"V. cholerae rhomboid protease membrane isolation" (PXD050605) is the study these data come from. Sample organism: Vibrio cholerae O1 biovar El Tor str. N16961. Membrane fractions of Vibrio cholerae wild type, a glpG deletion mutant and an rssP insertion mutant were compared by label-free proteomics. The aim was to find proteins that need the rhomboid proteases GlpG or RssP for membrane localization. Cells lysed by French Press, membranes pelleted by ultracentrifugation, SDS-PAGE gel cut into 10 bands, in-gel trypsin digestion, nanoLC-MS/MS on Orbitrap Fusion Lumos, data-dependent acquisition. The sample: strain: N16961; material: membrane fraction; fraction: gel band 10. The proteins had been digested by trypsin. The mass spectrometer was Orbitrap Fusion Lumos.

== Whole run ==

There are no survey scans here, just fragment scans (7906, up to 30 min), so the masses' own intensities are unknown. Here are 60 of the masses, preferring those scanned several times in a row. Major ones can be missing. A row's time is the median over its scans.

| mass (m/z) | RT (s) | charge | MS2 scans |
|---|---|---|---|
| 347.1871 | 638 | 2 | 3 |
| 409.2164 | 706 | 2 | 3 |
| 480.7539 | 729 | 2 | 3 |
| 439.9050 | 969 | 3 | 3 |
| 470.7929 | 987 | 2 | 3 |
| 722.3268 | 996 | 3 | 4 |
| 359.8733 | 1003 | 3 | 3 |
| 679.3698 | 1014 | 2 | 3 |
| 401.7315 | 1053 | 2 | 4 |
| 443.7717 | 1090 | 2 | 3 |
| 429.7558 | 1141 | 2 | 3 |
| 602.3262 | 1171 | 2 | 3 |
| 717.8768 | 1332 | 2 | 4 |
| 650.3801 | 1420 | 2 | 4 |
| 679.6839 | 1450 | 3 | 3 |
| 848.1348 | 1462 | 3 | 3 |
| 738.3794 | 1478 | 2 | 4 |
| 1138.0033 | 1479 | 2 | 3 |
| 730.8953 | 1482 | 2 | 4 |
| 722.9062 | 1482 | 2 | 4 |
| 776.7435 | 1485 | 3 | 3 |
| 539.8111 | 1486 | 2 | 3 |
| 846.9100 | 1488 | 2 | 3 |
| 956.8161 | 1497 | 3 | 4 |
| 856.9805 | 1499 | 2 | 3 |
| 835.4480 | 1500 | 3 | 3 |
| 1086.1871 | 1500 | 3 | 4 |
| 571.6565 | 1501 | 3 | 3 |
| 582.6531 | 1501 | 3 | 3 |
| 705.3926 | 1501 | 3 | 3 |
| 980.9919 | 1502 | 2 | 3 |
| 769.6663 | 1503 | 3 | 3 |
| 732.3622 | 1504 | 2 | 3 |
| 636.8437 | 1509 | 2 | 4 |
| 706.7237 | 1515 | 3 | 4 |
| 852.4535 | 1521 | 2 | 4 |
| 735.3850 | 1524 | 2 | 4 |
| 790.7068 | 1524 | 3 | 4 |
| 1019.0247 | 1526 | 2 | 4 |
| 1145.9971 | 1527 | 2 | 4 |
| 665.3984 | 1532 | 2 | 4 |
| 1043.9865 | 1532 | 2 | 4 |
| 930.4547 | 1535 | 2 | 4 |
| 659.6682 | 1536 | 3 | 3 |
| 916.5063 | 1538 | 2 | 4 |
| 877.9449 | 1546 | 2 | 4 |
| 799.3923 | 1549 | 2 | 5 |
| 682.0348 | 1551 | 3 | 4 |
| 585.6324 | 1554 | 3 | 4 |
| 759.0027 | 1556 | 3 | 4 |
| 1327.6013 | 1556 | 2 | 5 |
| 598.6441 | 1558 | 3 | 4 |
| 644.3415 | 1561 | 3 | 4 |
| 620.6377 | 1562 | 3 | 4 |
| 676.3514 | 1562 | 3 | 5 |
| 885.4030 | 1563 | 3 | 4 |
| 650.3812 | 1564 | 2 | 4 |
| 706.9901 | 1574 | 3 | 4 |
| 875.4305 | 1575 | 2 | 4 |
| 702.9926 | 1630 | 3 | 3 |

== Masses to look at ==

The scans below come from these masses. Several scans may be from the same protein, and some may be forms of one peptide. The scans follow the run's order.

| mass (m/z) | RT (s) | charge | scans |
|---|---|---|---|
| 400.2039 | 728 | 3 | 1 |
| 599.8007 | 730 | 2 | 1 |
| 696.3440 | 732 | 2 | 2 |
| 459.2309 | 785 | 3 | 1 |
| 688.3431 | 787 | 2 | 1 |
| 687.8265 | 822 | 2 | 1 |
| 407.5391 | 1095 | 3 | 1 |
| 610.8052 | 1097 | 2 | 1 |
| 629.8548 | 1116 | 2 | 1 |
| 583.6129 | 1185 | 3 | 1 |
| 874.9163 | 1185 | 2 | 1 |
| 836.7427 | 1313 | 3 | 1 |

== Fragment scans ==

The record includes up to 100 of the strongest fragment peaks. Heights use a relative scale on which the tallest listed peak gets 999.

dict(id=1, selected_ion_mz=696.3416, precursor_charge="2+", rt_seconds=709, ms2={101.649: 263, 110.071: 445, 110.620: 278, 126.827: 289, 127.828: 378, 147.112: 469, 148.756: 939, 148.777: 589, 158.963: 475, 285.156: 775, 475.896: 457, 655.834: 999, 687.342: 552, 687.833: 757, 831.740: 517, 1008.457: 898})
ID: QGVVYM(+15.99)HSAQQK (0.90)
Fragment matches:
y1+ +K	147.112
y8+	1008.457
b3+ +QGV	285.156
precursor-H2O++	687.342
precursor-NH3++	687.833
imm. H	110.071

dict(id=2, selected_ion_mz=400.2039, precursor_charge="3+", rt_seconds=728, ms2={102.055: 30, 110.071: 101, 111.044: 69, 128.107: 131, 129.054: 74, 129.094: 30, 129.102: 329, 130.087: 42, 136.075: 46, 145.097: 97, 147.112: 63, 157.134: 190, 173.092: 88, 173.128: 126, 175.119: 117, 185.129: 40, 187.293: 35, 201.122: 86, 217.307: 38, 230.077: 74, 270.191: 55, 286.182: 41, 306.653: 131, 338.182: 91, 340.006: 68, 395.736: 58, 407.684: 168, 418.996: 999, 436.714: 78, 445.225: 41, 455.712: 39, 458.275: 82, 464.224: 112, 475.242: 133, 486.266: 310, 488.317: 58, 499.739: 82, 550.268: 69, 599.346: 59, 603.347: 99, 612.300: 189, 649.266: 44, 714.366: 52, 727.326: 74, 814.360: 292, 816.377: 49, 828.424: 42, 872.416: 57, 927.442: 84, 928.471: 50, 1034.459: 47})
ID: VTAISDHHYR (0.99)
Fragment matches:
y1+ +R	175.119
y2+ +Y	338.182
y3+ +H	475.242
y4+ +H	612.300
y4++	306.653
y5+ +D	727.326
y6+ +S	814.360
y6++	407.684
y7+ +I	927.442
y7++	464.224
y8++ +A	499.739
y9++ +T	550.268
b2+ +VT	201.122
y7-NH3++	455.712
a2+	173.128
imm. H	110.071
imm. Y	136.075

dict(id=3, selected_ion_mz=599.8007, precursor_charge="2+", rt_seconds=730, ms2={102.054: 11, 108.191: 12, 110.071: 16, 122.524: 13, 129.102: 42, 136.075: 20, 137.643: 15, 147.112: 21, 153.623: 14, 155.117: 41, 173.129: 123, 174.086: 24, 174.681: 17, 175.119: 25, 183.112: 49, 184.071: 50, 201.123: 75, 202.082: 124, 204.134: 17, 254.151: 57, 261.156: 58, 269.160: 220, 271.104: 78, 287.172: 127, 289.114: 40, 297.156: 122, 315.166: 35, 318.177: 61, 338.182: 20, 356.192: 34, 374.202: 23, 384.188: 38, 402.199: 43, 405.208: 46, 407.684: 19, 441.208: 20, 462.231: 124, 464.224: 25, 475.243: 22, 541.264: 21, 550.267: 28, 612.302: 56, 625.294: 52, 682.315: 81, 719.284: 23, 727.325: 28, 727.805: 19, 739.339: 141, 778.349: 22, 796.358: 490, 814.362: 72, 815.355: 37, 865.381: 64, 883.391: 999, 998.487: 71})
The same neutral mass as scan 2, in a different charge state and at about the same time. Recurring here: scan 2's y2+, y3+, y4+, y5+, y6+, y6++, y7++ and y9++.
ID: VTAISDHHYR (0.99)
Fragment matches:
y1+ +R	175.119
y2+ +Y	338.182
y3+ +H	475.243
y4+ +H	612.302
y5+ +D	727.325
y6+ +S	814.362
y6++	407.684
y7++ +I	464.224
y8+ +A	998.487
y9++ +T	550.267
b2+ +VT	201.123
y9-H2O++	541.264
b2-H2O+	183.112
b3-H2O+	254.151
a2+	173.129
imm. H	110.071
imm. Y	136.075

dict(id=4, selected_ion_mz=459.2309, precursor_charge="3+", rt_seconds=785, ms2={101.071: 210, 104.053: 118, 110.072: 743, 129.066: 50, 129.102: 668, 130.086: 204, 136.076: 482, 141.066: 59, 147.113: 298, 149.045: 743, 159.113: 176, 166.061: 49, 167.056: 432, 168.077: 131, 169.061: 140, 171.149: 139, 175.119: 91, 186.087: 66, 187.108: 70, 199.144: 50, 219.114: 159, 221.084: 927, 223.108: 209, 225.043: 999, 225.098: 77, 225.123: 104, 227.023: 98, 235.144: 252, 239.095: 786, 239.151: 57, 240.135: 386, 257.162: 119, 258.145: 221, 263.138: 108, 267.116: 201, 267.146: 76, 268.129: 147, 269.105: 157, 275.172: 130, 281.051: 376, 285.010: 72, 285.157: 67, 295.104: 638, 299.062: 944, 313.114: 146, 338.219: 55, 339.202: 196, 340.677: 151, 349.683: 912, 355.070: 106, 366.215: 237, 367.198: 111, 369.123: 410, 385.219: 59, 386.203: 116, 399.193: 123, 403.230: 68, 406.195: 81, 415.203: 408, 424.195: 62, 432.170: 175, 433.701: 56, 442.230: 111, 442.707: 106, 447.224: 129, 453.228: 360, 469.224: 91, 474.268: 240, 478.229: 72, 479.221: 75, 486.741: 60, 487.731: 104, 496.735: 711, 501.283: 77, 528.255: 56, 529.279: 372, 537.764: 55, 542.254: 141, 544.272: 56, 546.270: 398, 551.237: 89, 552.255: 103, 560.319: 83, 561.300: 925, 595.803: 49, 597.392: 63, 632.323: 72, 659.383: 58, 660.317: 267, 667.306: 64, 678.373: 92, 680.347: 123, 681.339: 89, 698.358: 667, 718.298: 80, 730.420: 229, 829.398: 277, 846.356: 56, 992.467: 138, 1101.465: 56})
Relative to scan 1, the neutral mass is about 16.00 Da lighter. Shared peaks include scan 1's b3+ and y1+. Shifted by that mass: that scan's y8+ to 992.467.
ID: QGVVYMHSAQQK (0.99)
Fragment matches:
y1+ +K	147.113
y2+ +Q	275.172
y3+ +Q	403.230
y4+ +A	474.268
y5+ +S	561.300
y6+ +H	698.358
y6++	349.683
y7+ +M	829.398
y7++	415.203
y8+ +Y	992.467
y8++	496.735
y9++ +V	546.270
y10++ +V	595.803
b2+ +QG	186.087
b3+ +V	285.157
y1-H2O+	129.102
y1-NH3+	130.086
y2-NH3+	258.145
y3-H2O+	385.219
y3-NH3+	386.203
y5-NH3+	544.272
y6-H2O+	680.347
y6-NH3+	681.339
y6-H2O++	340.677
y7-H2O++	406.195
y8-H2O++	487.731
b2-H2O+	168.077
b2-NH3+	169.061
b3-H2O+	267.146
b3-NH3+	268.129
b4-H2O+	366.215
b4-NH3+	367.198
b5-H2O+	529.279
b6-H2O+	660.317
b7-H2O++	399.193
b8-H2O++	442.707
b9-H2O++	478.229
b10-H2O++	542.254
a1+	101.071
a3+	257.162
precursor-H2O+++	453.228
int(VV-CO)	171.149
int(VV)	199.144
int(HS)	225.098
int(VY-CO)	235.144
int(VY)	263.138
int(MH)	269.105
int(HSAQ)	424.195
int(YMH)	432.170
imm. M	104.053
imm. H	110.072
imm. Y	136.076

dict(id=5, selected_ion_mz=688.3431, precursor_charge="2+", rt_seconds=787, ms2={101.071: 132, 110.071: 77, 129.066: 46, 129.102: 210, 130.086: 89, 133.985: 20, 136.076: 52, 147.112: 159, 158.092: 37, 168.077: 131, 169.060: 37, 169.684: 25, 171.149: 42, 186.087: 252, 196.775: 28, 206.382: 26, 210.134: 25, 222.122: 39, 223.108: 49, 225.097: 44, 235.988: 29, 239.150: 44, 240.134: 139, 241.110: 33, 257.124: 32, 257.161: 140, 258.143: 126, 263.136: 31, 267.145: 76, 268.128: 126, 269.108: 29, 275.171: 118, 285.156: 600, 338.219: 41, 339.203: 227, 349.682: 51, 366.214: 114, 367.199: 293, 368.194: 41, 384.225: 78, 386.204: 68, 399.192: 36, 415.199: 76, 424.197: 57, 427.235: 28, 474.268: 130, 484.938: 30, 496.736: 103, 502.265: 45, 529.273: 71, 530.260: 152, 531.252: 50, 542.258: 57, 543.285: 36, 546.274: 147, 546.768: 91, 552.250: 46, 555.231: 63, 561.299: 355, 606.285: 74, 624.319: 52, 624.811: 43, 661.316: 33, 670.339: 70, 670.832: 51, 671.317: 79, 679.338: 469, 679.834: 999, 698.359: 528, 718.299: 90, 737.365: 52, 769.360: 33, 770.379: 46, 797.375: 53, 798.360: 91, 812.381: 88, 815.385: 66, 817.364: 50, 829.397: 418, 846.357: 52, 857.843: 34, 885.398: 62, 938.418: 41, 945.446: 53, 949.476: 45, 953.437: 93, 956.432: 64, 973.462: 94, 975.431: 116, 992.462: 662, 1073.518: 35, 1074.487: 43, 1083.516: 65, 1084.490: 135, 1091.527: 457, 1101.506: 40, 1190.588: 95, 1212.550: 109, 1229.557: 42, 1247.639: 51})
Same neutral mass as scan 4, in a different charge state and at about the same time. Recurring here: that scan's y5+, y6+, y6++, y7+, y7++, y8+, y8++ and y9++.
ID: QGVVYMHSAQQK (0.99)
Fragment matches:
y1+ +K	147.112
y2+ +Q	275.171
y4+ +AQ	474.268
y5+ +S	561.299
y6+ +H	698.359
y6++	349.682
y7+ +M	829.397
y7++	415.199
y8+ +Y	992.462
y8++	496.736
y9+ +V	1091.527
y9++	546.274
y10+ +V	1190.588
y11++ +G	624.319
b2+ +QG	186.087
b3+ +V	285.156
b4+ +V	384.225
b7+ +YMH	815.385
b9+ +SA	973.462
b10+ +Q	1101.506
b11+ +Q	1229.557
y1-H2O+	129.102
y1-NH3+	130.086
y2-NH3+	258.143
y3-NH3+	386.204
y5-H2O+	543.285
y7-NH3+	812.381
y8-NH3+	975.431
y9-H2O+	1073.518
y9-NH3+	1074.487
b2-H2O+	168.077
b2-NH3+	169.060
b3-H2O+	267.145
b3-NH3+	268.128
b4-H2O+	366.214
b4-NH3+	367.199
b5-H2O+	529.273
b5-NH3+	530.260
b7-H2O+	797.375
b7-NH3+	798.360
b7-H2O++	399.192
b8-NH3+	885.398
b9-NH3+	956.432
b10-H2O+	1083.516
b10-NH3+	1084.490
b10-H2O++	542.258
b11-NH3+	1212.550
b11-H2O++	606.285
a1+	101.071
a2+	158.092
a3+	257.161
precursor-H2O++	679.338
precursor-NH3++	679.834
int(HS)	225.097
int(MH-CO)	241.110
int(QQ)	257.124
int(VY)	263.136
int(MH)	269.108
int(HSAQ)	424.197
imm. H	110.071
imm. Y	136.076

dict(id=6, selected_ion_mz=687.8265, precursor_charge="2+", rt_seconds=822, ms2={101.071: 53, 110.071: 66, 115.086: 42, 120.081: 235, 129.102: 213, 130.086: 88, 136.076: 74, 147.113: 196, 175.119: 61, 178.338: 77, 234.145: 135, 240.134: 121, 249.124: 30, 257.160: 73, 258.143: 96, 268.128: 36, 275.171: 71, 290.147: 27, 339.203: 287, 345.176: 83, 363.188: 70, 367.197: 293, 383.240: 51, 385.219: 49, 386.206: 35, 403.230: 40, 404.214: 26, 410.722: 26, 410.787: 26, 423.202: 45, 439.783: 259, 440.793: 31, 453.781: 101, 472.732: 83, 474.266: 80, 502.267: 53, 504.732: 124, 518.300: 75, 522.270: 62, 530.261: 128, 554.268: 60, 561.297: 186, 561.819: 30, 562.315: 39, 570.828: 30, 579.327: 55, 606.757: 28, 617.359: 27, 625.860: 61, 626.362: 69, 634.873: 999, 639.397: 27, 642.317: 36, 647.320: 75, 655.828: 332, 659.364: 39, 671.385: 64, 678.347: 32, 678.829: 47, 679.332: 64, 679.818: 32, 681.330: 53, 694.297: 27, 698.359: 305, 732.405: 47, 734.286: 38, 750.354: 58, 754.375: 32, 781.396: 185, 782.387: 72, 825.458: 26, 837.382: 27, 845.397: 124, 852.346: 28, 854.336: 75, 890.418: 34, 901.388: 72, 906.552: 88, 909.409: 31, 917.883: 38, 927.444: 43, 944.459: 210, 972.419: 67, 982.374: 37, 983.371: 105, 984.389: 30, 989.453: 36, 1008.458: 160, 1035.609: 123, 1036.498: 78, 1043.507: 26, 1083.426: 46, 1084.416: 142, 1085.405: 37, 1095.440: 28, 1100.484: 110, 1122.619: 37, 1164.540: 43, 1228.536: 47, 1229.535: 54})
Against scan 1, this peptide measures about 17.03 Da lighter. The peaks in common include scan 1's y1+ and y8+. Shifted by that mass: that scan's b3+ to 268.128.
ID: (-17.03)-QGVVYM(+15.99)HSAQQK (0.99)
Fragment matches:
y1+ +K	147.113
y2+ +Q	275.171
y3+ +Q	403.230
y4+ +A	474.266
y5+ +S	561.297
y6+ +H	698.359
y7+ +M(+15.99)	845.397
y7++	423.202
y8+ +Y	1008.458
y8++	504.732
y9++ +V	554.268
b3+ +(-17.03)-QGV	268.128
b4+ +V	367.197
b5+ +Y	530.261
b8+ +M(+15.99)HS	901.388
b9+ +A	972.419
b10+ +Q	1100.484
b11+ +Q	1228.536
y1-H2O+	129.102
y1-NH3+	130.086
y2-H2O+	257.160
y2-NH3+	258.143
y3-H2O+	385.219
y3-NH3+	386.206
y6-NH3+	681.330
y7-CH4SO+	781.396
y8-CH4SO+	944.459
y8-CH4SO++	472.732
y9-CH4SO++	522.270
b7-CH4SO+	750.354
b11-CH4SO+	1164.540
a3+	240.134
a4+	339.203
a5+	502.267
precursor-CH4SO++	655.828
precursor-H2O++	678.829
imm. Q	101.071
imm. H	110.071
imm. Y	136.076
precursor-H2O++ 13C	679.332
b11+ 13C	1229.535

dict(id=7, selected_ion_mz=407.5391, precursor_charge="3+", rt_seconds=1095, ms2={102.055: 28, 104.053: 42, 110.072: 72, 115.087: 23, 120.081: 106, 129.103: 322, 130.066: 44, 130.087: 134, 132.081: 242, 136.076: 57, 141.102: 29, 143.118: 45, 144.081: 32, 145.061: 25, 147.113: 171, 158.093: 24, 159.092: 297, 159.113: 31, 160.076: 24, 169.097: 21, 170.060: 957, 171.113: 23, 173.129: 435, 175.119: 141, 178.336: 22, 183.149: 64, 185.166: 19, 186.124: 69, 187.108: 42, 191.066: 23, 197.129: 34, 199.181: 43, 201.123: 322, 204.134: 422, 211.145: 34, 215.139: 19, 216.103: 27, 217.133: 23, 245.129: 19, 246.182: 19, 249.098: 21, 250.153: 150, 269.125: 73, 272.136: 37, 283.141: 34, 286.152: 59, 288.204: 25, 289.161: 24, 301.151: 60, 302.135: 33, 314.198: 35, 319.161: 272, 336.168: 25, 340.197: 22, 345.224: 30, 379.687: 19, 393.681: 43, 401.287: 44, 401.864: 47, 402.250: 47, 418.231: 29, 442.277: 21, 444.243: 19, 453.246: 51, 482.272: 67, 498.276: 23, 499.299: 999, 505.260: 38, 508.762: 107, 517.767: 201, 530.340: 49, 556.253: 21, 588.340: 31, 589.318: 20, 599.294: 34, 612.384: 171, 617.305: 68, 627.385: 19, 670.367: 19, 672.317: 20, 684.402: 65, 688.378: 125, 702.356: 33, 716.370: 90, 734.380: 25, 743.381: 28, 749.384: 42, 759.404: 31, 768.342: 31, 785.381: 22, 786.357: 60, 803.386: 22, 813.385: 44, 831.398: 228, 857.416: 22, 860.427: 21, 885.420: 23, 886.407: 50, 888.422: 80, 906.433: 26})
ID: WERPFSVDGK (0.99)
Fragment matches:
y1+ +K	147.113
y2+ +G	204.134
y3+ +D	319.161
y4+ +V	418.231
y5+ +S	505.260
y7+ +PF	749.384
y8++ +R	453.246
y9++ +E	517.767
b6+	803.386
y1-H2O+	129.103
y1-NH3+	130.087
y2-H2O+	186.124
y2-NH3+	187.108
y3-H2O+	301.151
y3-NH3+	302.135
y9-H2O++	508.762
b6-H2O+	785.381
b6-NH3+	786.357
b6-NH3++	393.681
b7-NH3+	885.420
precursor-NH3+++	401.864
imm. E	102.055
imm. F	120.081
imm. W	159.092

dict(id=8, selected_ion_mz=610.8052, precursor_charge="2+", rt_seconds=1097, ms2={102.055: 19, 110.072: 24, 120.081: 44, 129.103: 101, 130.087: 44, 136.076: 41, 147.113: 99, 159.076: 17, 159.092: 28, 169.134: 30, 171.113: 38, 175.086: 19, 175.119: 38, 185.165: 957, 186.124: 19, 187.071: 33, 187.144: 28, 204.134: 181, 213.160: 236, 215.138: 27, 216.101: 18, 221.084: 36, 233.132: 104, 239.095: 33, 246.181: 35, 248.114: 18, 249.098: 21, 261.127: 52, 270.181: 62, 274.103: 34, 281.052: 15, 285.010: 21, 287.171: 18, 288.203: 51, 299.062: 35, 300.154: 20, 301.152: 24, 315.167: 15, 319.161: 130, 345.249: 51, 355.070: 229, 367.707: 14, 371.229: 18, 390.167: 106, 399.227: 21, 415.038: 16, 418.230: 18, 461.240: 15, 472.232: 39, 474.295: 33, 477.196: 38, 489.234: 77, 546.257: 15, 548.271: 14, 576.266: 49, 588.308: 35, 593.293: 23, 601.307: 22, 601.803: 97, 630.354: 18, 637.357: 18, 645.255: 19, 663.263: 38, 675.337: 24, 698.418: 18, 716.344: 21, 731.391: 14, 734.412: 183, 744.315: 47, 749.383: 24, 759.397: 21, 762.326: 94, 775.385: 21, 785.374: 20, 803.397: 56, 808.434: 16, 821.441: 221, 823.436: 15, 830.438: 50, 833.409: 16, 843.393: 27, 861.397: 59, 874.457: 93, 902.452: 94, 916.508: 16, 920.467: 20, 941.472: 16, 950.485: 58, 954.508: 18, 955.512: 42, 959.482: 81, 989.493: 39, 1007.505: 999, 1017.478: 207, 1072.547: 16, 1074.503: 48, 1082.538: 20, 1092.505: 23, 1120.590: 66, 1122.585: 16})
Same neutral mass as scan 7, in a different charge state and at about the same time. Shared peaks include that scan's y1+, y2+, y3+, y4+ and y7+.
ID: WERPFSVDGK (0.99)
Fragment matches:
y1+ +K	147.113
y2+ +G	204.134
y3+ +D	319.161
y4+ +V	418.230
y7+ +PFS	749.383
b3+ +WER	472.232
b7+	902.452
b8+ +D	1017.478
b9+ +G	1074.503
y1-H2O+	129.103
y1-NH3+	130.087
y2-H2O+	186.124
y3-H2O+	301.152
b6-H2O+	785.374
a7+	874.457
precursor-H2O++	601.803
imm. E	102.055
imm. F	120.081
imm. W	159.092
Likely interfering peptide: VIGESPYEVVK [z=2] - b2+ 213.160, y2+ 246.181, b3+ 270.181, y3+ 345.249, b4+ 399.227, y4+ 474.295, y5+ 637.357, y6+ 734.412, y7+ 821.441, y8+ 950.485, y9+ 1007.505, y10+ 1120.590

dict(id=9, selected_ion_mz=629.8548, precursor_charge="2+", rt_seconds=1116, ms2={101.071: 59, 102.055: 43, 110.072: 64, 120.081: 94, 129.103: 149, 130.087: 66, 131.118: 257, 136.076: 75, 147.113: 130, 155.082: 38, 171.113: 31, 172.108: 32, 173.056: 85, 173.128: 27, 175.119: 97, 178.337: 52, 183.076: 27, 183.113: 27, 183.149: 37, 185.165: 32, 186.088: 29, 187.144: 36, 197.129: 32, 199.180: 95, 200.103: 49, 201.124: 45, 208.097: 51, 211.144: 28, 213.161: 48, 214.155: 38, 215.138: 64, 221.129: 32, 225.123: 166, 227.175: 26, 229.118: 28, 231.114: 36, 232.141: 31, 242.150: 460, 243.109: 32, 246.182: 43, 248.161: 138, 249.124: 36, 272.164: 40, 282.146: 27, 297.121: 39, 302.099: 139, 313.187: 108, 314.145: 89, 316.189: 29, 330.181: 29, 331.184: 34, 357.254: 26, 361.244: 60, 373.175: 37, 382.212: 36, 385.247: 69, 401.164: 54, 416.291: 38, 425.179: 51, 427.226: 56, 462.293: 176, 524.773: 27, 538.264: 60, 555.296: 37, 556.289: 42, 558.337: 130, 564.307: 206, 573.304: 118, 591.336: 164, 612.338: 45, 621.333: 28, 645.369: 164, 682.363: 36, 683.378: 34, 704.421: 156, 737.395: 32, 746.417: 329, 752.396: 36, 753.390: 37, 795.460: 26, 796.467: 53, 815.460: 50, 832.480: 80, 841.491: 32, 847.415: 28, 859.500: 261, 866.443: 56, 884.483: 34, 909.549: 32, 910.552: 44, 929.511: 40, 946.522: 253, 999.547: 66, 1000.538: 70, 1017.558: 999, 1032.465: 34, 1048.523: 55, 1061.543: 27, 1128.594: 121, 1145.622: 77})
ID: IQANQLETLTK (0.99)
Fragment matches:
y1+ +K	147.113
y2+ +T	248.161
y3+ +L	361.244
y4+ +T	462.293
y5+ +E	591.336
y6+ +L	704.421
y7+ +Q	832.480
y8+ +N	946.522
y9+ +A	1017.558
y10+ +Q	1145.622
b2+ +IQ	242.150
b3+ +A	313.187
b4+ +N	427.226
y1-H2O+	129.103
y1-NH3+	130.087
y7-NH3+	815.460
y9-H2O+	999.547
y9-NH3+	1000.538
y10-NH3+	1128.594
y10-H2O++	564.307
b2-NH3+	225.123
b5-NH3+	538.264
a2+	214.155
int(QA-CO)	172.108
int(AN)	186.088
int(TL-CO)	187.144
int(TL-H2O)	197.129
int(QA)	200.103
int(TL)	215.138
int(NQ)	243.109
int(QAN)	314.145
int(TLT)	316.189
imm. Q	101.071
imm. E	102.055
Likely interfering peptide: GDEVLTSGGLVGR [z=2] - b2+ 173.056, y1+ 175.119, y2+ 232.141, b3+ 302.099, y6+ 558.337, y7+ 645.369, y8+ 746.417, y9+ 859.500

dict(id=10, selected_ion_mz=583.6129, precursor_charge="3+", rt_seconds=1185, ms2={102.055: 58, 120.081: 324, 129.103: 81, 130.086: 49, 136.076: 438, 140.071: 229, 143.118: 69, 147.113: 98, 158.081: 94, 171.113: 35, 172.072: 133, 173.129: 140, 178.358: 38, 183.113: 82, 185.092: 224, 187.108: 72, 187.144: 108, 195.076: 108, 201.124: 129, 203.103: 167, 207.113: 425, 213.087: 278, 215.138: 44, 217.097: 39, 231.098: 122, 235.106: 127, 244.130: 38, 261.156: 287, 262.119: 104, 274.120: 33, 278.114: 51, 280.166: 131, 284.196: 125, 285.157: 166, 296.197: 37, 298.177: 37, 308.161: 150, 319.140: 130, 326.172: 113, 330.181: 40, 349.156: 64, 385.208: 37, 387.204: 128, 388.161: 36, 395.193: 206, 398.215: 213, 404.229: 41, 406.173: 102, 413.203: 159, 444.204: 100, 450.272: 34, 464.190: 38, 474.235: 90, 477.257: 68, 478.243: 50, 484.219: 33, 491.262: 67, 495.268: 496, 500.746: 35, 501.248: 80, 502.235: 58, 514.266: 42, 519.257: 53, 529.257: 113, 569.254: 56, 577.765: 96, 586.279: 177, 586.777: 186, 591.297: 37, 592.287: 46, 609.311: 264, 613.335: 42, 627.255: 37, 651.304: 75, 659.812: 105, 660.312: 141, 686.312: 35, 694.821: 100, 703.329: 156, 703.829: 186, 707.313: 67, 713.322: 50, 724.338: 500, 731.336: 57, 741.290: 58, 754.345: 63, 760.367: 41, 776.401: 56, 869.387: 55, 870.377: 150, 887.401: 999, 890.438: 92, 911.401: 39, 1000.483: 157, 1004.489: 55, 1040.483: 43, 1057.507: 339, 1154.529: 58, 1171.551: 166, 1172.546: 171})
ID: ETLSFNGLYDNPHNK (0.99)
Fragment matches:
y1+ +K	147.113
y2+ +N	261.156
y3+ +H	398.215
y4+ +P	495.268
y5+ +N	609.311
y6+ +D	724.338
y7+ +Y	887.401
y7++	444.204
y8+ +L	1000.483
y8++	500.746
y9+ +G	1057.507
y9++	529.257
y10+ +N	1171.551
y10++	586.279
y11++ +F	659.812
y12++ +S	703.329
b2+ +ET	231.098
y1-H2O+	129.103
y1-NH3+	130.086
y2-NH3+	244.130
y4-H2O+	477.257
y4-NH3+	478.243
y5-NH3+	592.287
y6-NH3+	707.313
y7-H2O+	869.387
y7-NH3+	870.377
y9-NH3+	1040.483
y10-NH3+	1154.529
y10-NH3++	577.765
y11-NH3++	651.304
y12-NH3++	694.821
b2-H2O+	213.087
b3-H2O+	326.172
b4-H2O+	413.203
b7-H2O+	731.336
a1+	102.055
a2+	203.103
int(GL-CO)	143.118
int(GL)	171.113
int(NG)	172.072
int(LS-CO)	173.129
int(LS-H2O)	183.113
int(TL-CO)	187.144
int(LS)	201.124
int(SF-CO)	207.113
int(TL)	215.138
int(SF-H2O)	217.097
int(SF)	235.106
int(FN)	262.119
int(NGL)	285.157
int(FNG)	319.140
int(SFNG)	406.173
int(DNPH)	464.190
imm. F	120.081
imm. Y	136.076
y10++ 13C	586.777
y11++ 13C	660.312
y12++ 13C	703.829
y10+ 13C	1172.546

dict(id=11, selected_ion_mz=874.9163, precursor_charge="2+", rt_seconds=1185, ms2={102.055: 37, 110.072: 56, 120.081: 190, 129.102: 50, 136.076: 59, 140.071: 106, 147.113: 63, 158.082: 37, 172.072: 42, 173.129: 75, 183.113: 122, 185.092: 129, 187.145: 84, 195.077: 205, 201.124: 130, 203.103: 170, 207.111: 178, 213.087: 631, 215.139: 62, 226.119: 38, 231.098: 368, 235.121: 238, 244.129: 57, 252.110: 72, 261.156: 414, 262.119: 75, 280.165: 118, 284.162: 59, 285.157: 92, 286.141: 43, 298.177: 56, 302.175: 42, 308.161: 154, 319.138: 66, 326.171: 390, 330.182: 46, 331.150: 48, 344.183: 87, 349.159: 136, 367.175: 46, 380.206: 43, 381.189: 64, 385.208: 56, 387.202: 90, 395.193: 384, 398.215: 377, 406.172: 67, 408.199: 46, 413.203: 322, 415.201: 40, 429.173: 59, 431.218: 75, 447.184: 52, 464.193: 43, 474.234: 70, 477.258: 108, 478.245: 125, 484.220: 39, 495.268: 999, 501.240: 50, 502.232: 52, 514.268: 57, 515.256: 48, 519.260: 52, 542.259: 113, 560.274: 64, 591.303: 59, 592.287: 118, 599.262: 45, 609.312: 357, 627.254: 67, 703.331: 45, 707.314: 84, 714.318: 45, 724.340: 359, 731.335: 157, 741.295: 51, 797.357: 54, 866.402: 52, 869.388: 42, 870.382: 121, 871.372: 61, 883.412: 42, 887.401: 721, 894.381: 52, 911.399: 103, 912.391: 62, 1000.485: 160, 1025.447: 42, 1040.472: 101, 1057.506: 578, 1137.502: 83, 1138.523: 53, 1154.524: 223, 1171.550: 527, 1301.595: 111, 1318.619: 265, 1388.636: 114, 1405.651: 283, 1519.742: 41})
The same neutral mass as scan 10, at another charge and at about the same time. Recurring here: that scan's y4+, y5+, y6+, y7+, y8+, y9+, y10+ and y12++.
ID: ETLSFNGLYDNPHNK (0.99)
Fragment matches:
y1+ +K	147.113
y2+ +N	261.156
y3+ +H	398.215
y4+ +P	495.268
y5+ +N	609.312
y6+ +D	724.340
y7+ +Y	887.401
y8+ +L	1000.485
y9+ +G	1057.506
y10+ +N	1171.550
y11+ +F	1318.619
y12+ +S	1405.651
y12++	703.331
b2+ +ET	231.098
b3+ +L	344.183
b4+ +S	431.218
y1-H2O+	129.102
y2-NH3+	244.129
y3-H2O+	380.206
y3-NH3+	381.189
y4-H2O+	477.258
y4-NH3+	478.245
y5-NH3+	592.287
y6-NH3+	707.314
y7-H2O+	869.388
y7-NH3+	870.382
y9-NH3+	1040.472
y10-NH3+	1154.524
y11-NH3+	1301.595
y12-NH3+	1388.636
b2-H2O+	213.087
b3-H2O+	326.171
b4-H2O+	413.203
b5-H2O+	560.274
b7-H2O+	731.335
a1+	102.055
a2+	203.103
precursor-NH3++	866.402
int(NG)	172.072
int(LS-CO)	173.129
int(LS-H2O)	183.113
int(TL-CO)	187.145
int(LS)	201.124
int(TL)	215.139
int(PH)	235.121
int(HN)	252.110
int(FN)	262.119
int(NGL)	285.157
int(FNG)	319.138
int(NPH)	349.159
int(SFNG)	406.172
int(DNPH)	464.193
imm. H	110.072
imm. F	120.081
imm. Y	136.076

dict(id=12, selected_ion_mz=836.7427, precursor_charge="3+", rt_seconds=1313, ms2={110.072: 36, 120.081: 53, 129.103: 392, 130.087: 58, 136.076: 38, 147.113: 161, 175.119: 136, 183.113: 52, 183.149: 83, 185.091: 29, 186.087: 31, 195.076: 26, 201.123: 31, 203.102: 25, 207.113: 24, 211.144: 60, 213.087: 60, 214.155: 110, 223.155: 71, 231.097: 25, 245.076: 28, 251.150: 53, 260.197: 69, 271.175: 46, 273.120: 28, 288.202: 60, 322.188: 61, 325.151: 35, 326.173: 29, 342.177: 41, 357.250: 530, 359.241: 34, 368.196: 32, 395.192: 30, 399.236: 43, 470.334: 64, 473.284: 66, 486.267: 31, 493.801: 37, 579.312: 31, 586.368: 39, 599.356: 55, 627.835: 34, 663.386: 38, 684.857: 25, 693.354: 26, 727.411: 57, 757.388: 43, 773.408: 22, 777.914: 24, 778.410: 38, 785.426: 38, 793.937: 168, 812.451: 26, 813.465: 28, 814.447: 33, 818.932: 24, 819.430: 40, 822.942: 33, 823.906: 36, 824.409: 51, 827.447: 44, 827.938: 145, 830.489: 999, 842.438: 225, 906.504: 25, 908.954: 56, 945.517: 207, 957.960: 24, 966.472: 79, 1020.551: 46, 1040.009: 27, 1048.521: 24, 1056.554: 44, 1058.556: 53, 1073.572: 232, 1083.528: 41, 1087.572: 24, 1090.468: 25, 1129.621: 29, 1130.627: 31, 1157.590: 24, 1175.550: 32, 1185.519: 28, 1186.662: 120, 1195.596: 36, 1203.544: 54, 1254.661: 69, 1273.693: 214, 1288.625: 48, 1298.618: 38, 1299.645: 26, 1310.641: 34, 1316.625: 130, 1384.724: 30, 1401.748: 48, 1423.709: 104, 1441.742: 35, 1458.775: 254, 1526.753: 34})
Relative to scan 11, the neutral mass is about 759.39 Da heavier. The peaks in common include scan 11's b2+. Moved by the same mass: that scan's y1+ to 906.504 (y7+ here), y2+ to 1020.551 (y8+ here), y4+ to 1254.661 (y10+ here).
ID: ETLSFNGLYDNPHNKDVLEFR (0.90)
Fragment matches:
y1+ +R	175.119
y2+ +F	322.188
y5+ +VLE	663.386
y6+ +D	778.410
y7+ +K	906.504
y8+ +N	1020.551
y9++ +H	579.312
y10+ +P	1254.661
y10++	627.835
y11++ +N	684.857
y13++ +YD	823.906
y15++ +GL	908.954
b2+ +ET	231.097
b2-H2O+	213.087
b3-H2O+	326.173
a2+	203.102
imm. H	110.072
imm. F	120.081
imm. Y	136.076
y13++ 13C	824.409

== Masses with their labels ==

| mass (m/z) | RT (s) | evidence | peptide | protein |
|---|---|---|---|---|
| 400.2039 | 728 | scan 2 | VTAISDHHYR | Smp protein, putative (Q9KPM1) |
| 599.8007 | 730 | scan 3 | VTAISDHHYR | Smp protein, putative (Q9KPM1) |
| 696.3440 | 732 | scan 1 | QGVVYM(+15.99)HSAQQK | Lipoprotein (Q9KKT4) |
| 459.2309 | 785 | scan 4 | QGVVYMHSAQQK | Lipoprotein (Q9KKT4) |
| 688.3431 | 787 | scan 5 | QGVVYMHSAQQK | Lipoprotein (Q9KKT4) |
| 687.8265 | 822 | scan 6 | (-17.03)-QGVVYM(+15.99)HSAQQK | Lipoprotein (Q9KKT4) |
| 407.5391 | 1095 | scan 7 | WERPFSVDGK | Lipoprotein (Q9KKT4) |
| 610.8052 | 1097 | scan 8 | WERPFSVDGK | Lipoprotein (Q9KKT4) |
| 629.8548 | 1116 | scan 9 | IQANQLETLTK | Smp protein, putative (Q9KPM1) |
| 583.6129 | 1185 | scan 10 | ETLSFNGLYDNPHNK | Lipoprotein (Q9KKT4) |
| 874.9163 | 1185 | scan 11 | ETLSFNGLYDNPHNK | Lipoprotein (Q9KKT4) |
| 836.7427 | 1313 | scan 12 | ETLSFNGLYDNPHNKDVLEFR | Lipoprotein (Q9KKT4) |

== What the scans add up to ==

- Scans 1, 4, 5, 6, 7, 8, 10, 11 and 12: 4 peptides of Lipoprotein (VC_A1016, Q9KKT4). These scans cover residues 33-75 of its 133 residues.
- Scans 2, 3 and 9: 2 peptides of Smp protein, putative (VC_2346, Q9KPM1). These scans cover residues 62-72 and 172-181 of its 228 residues.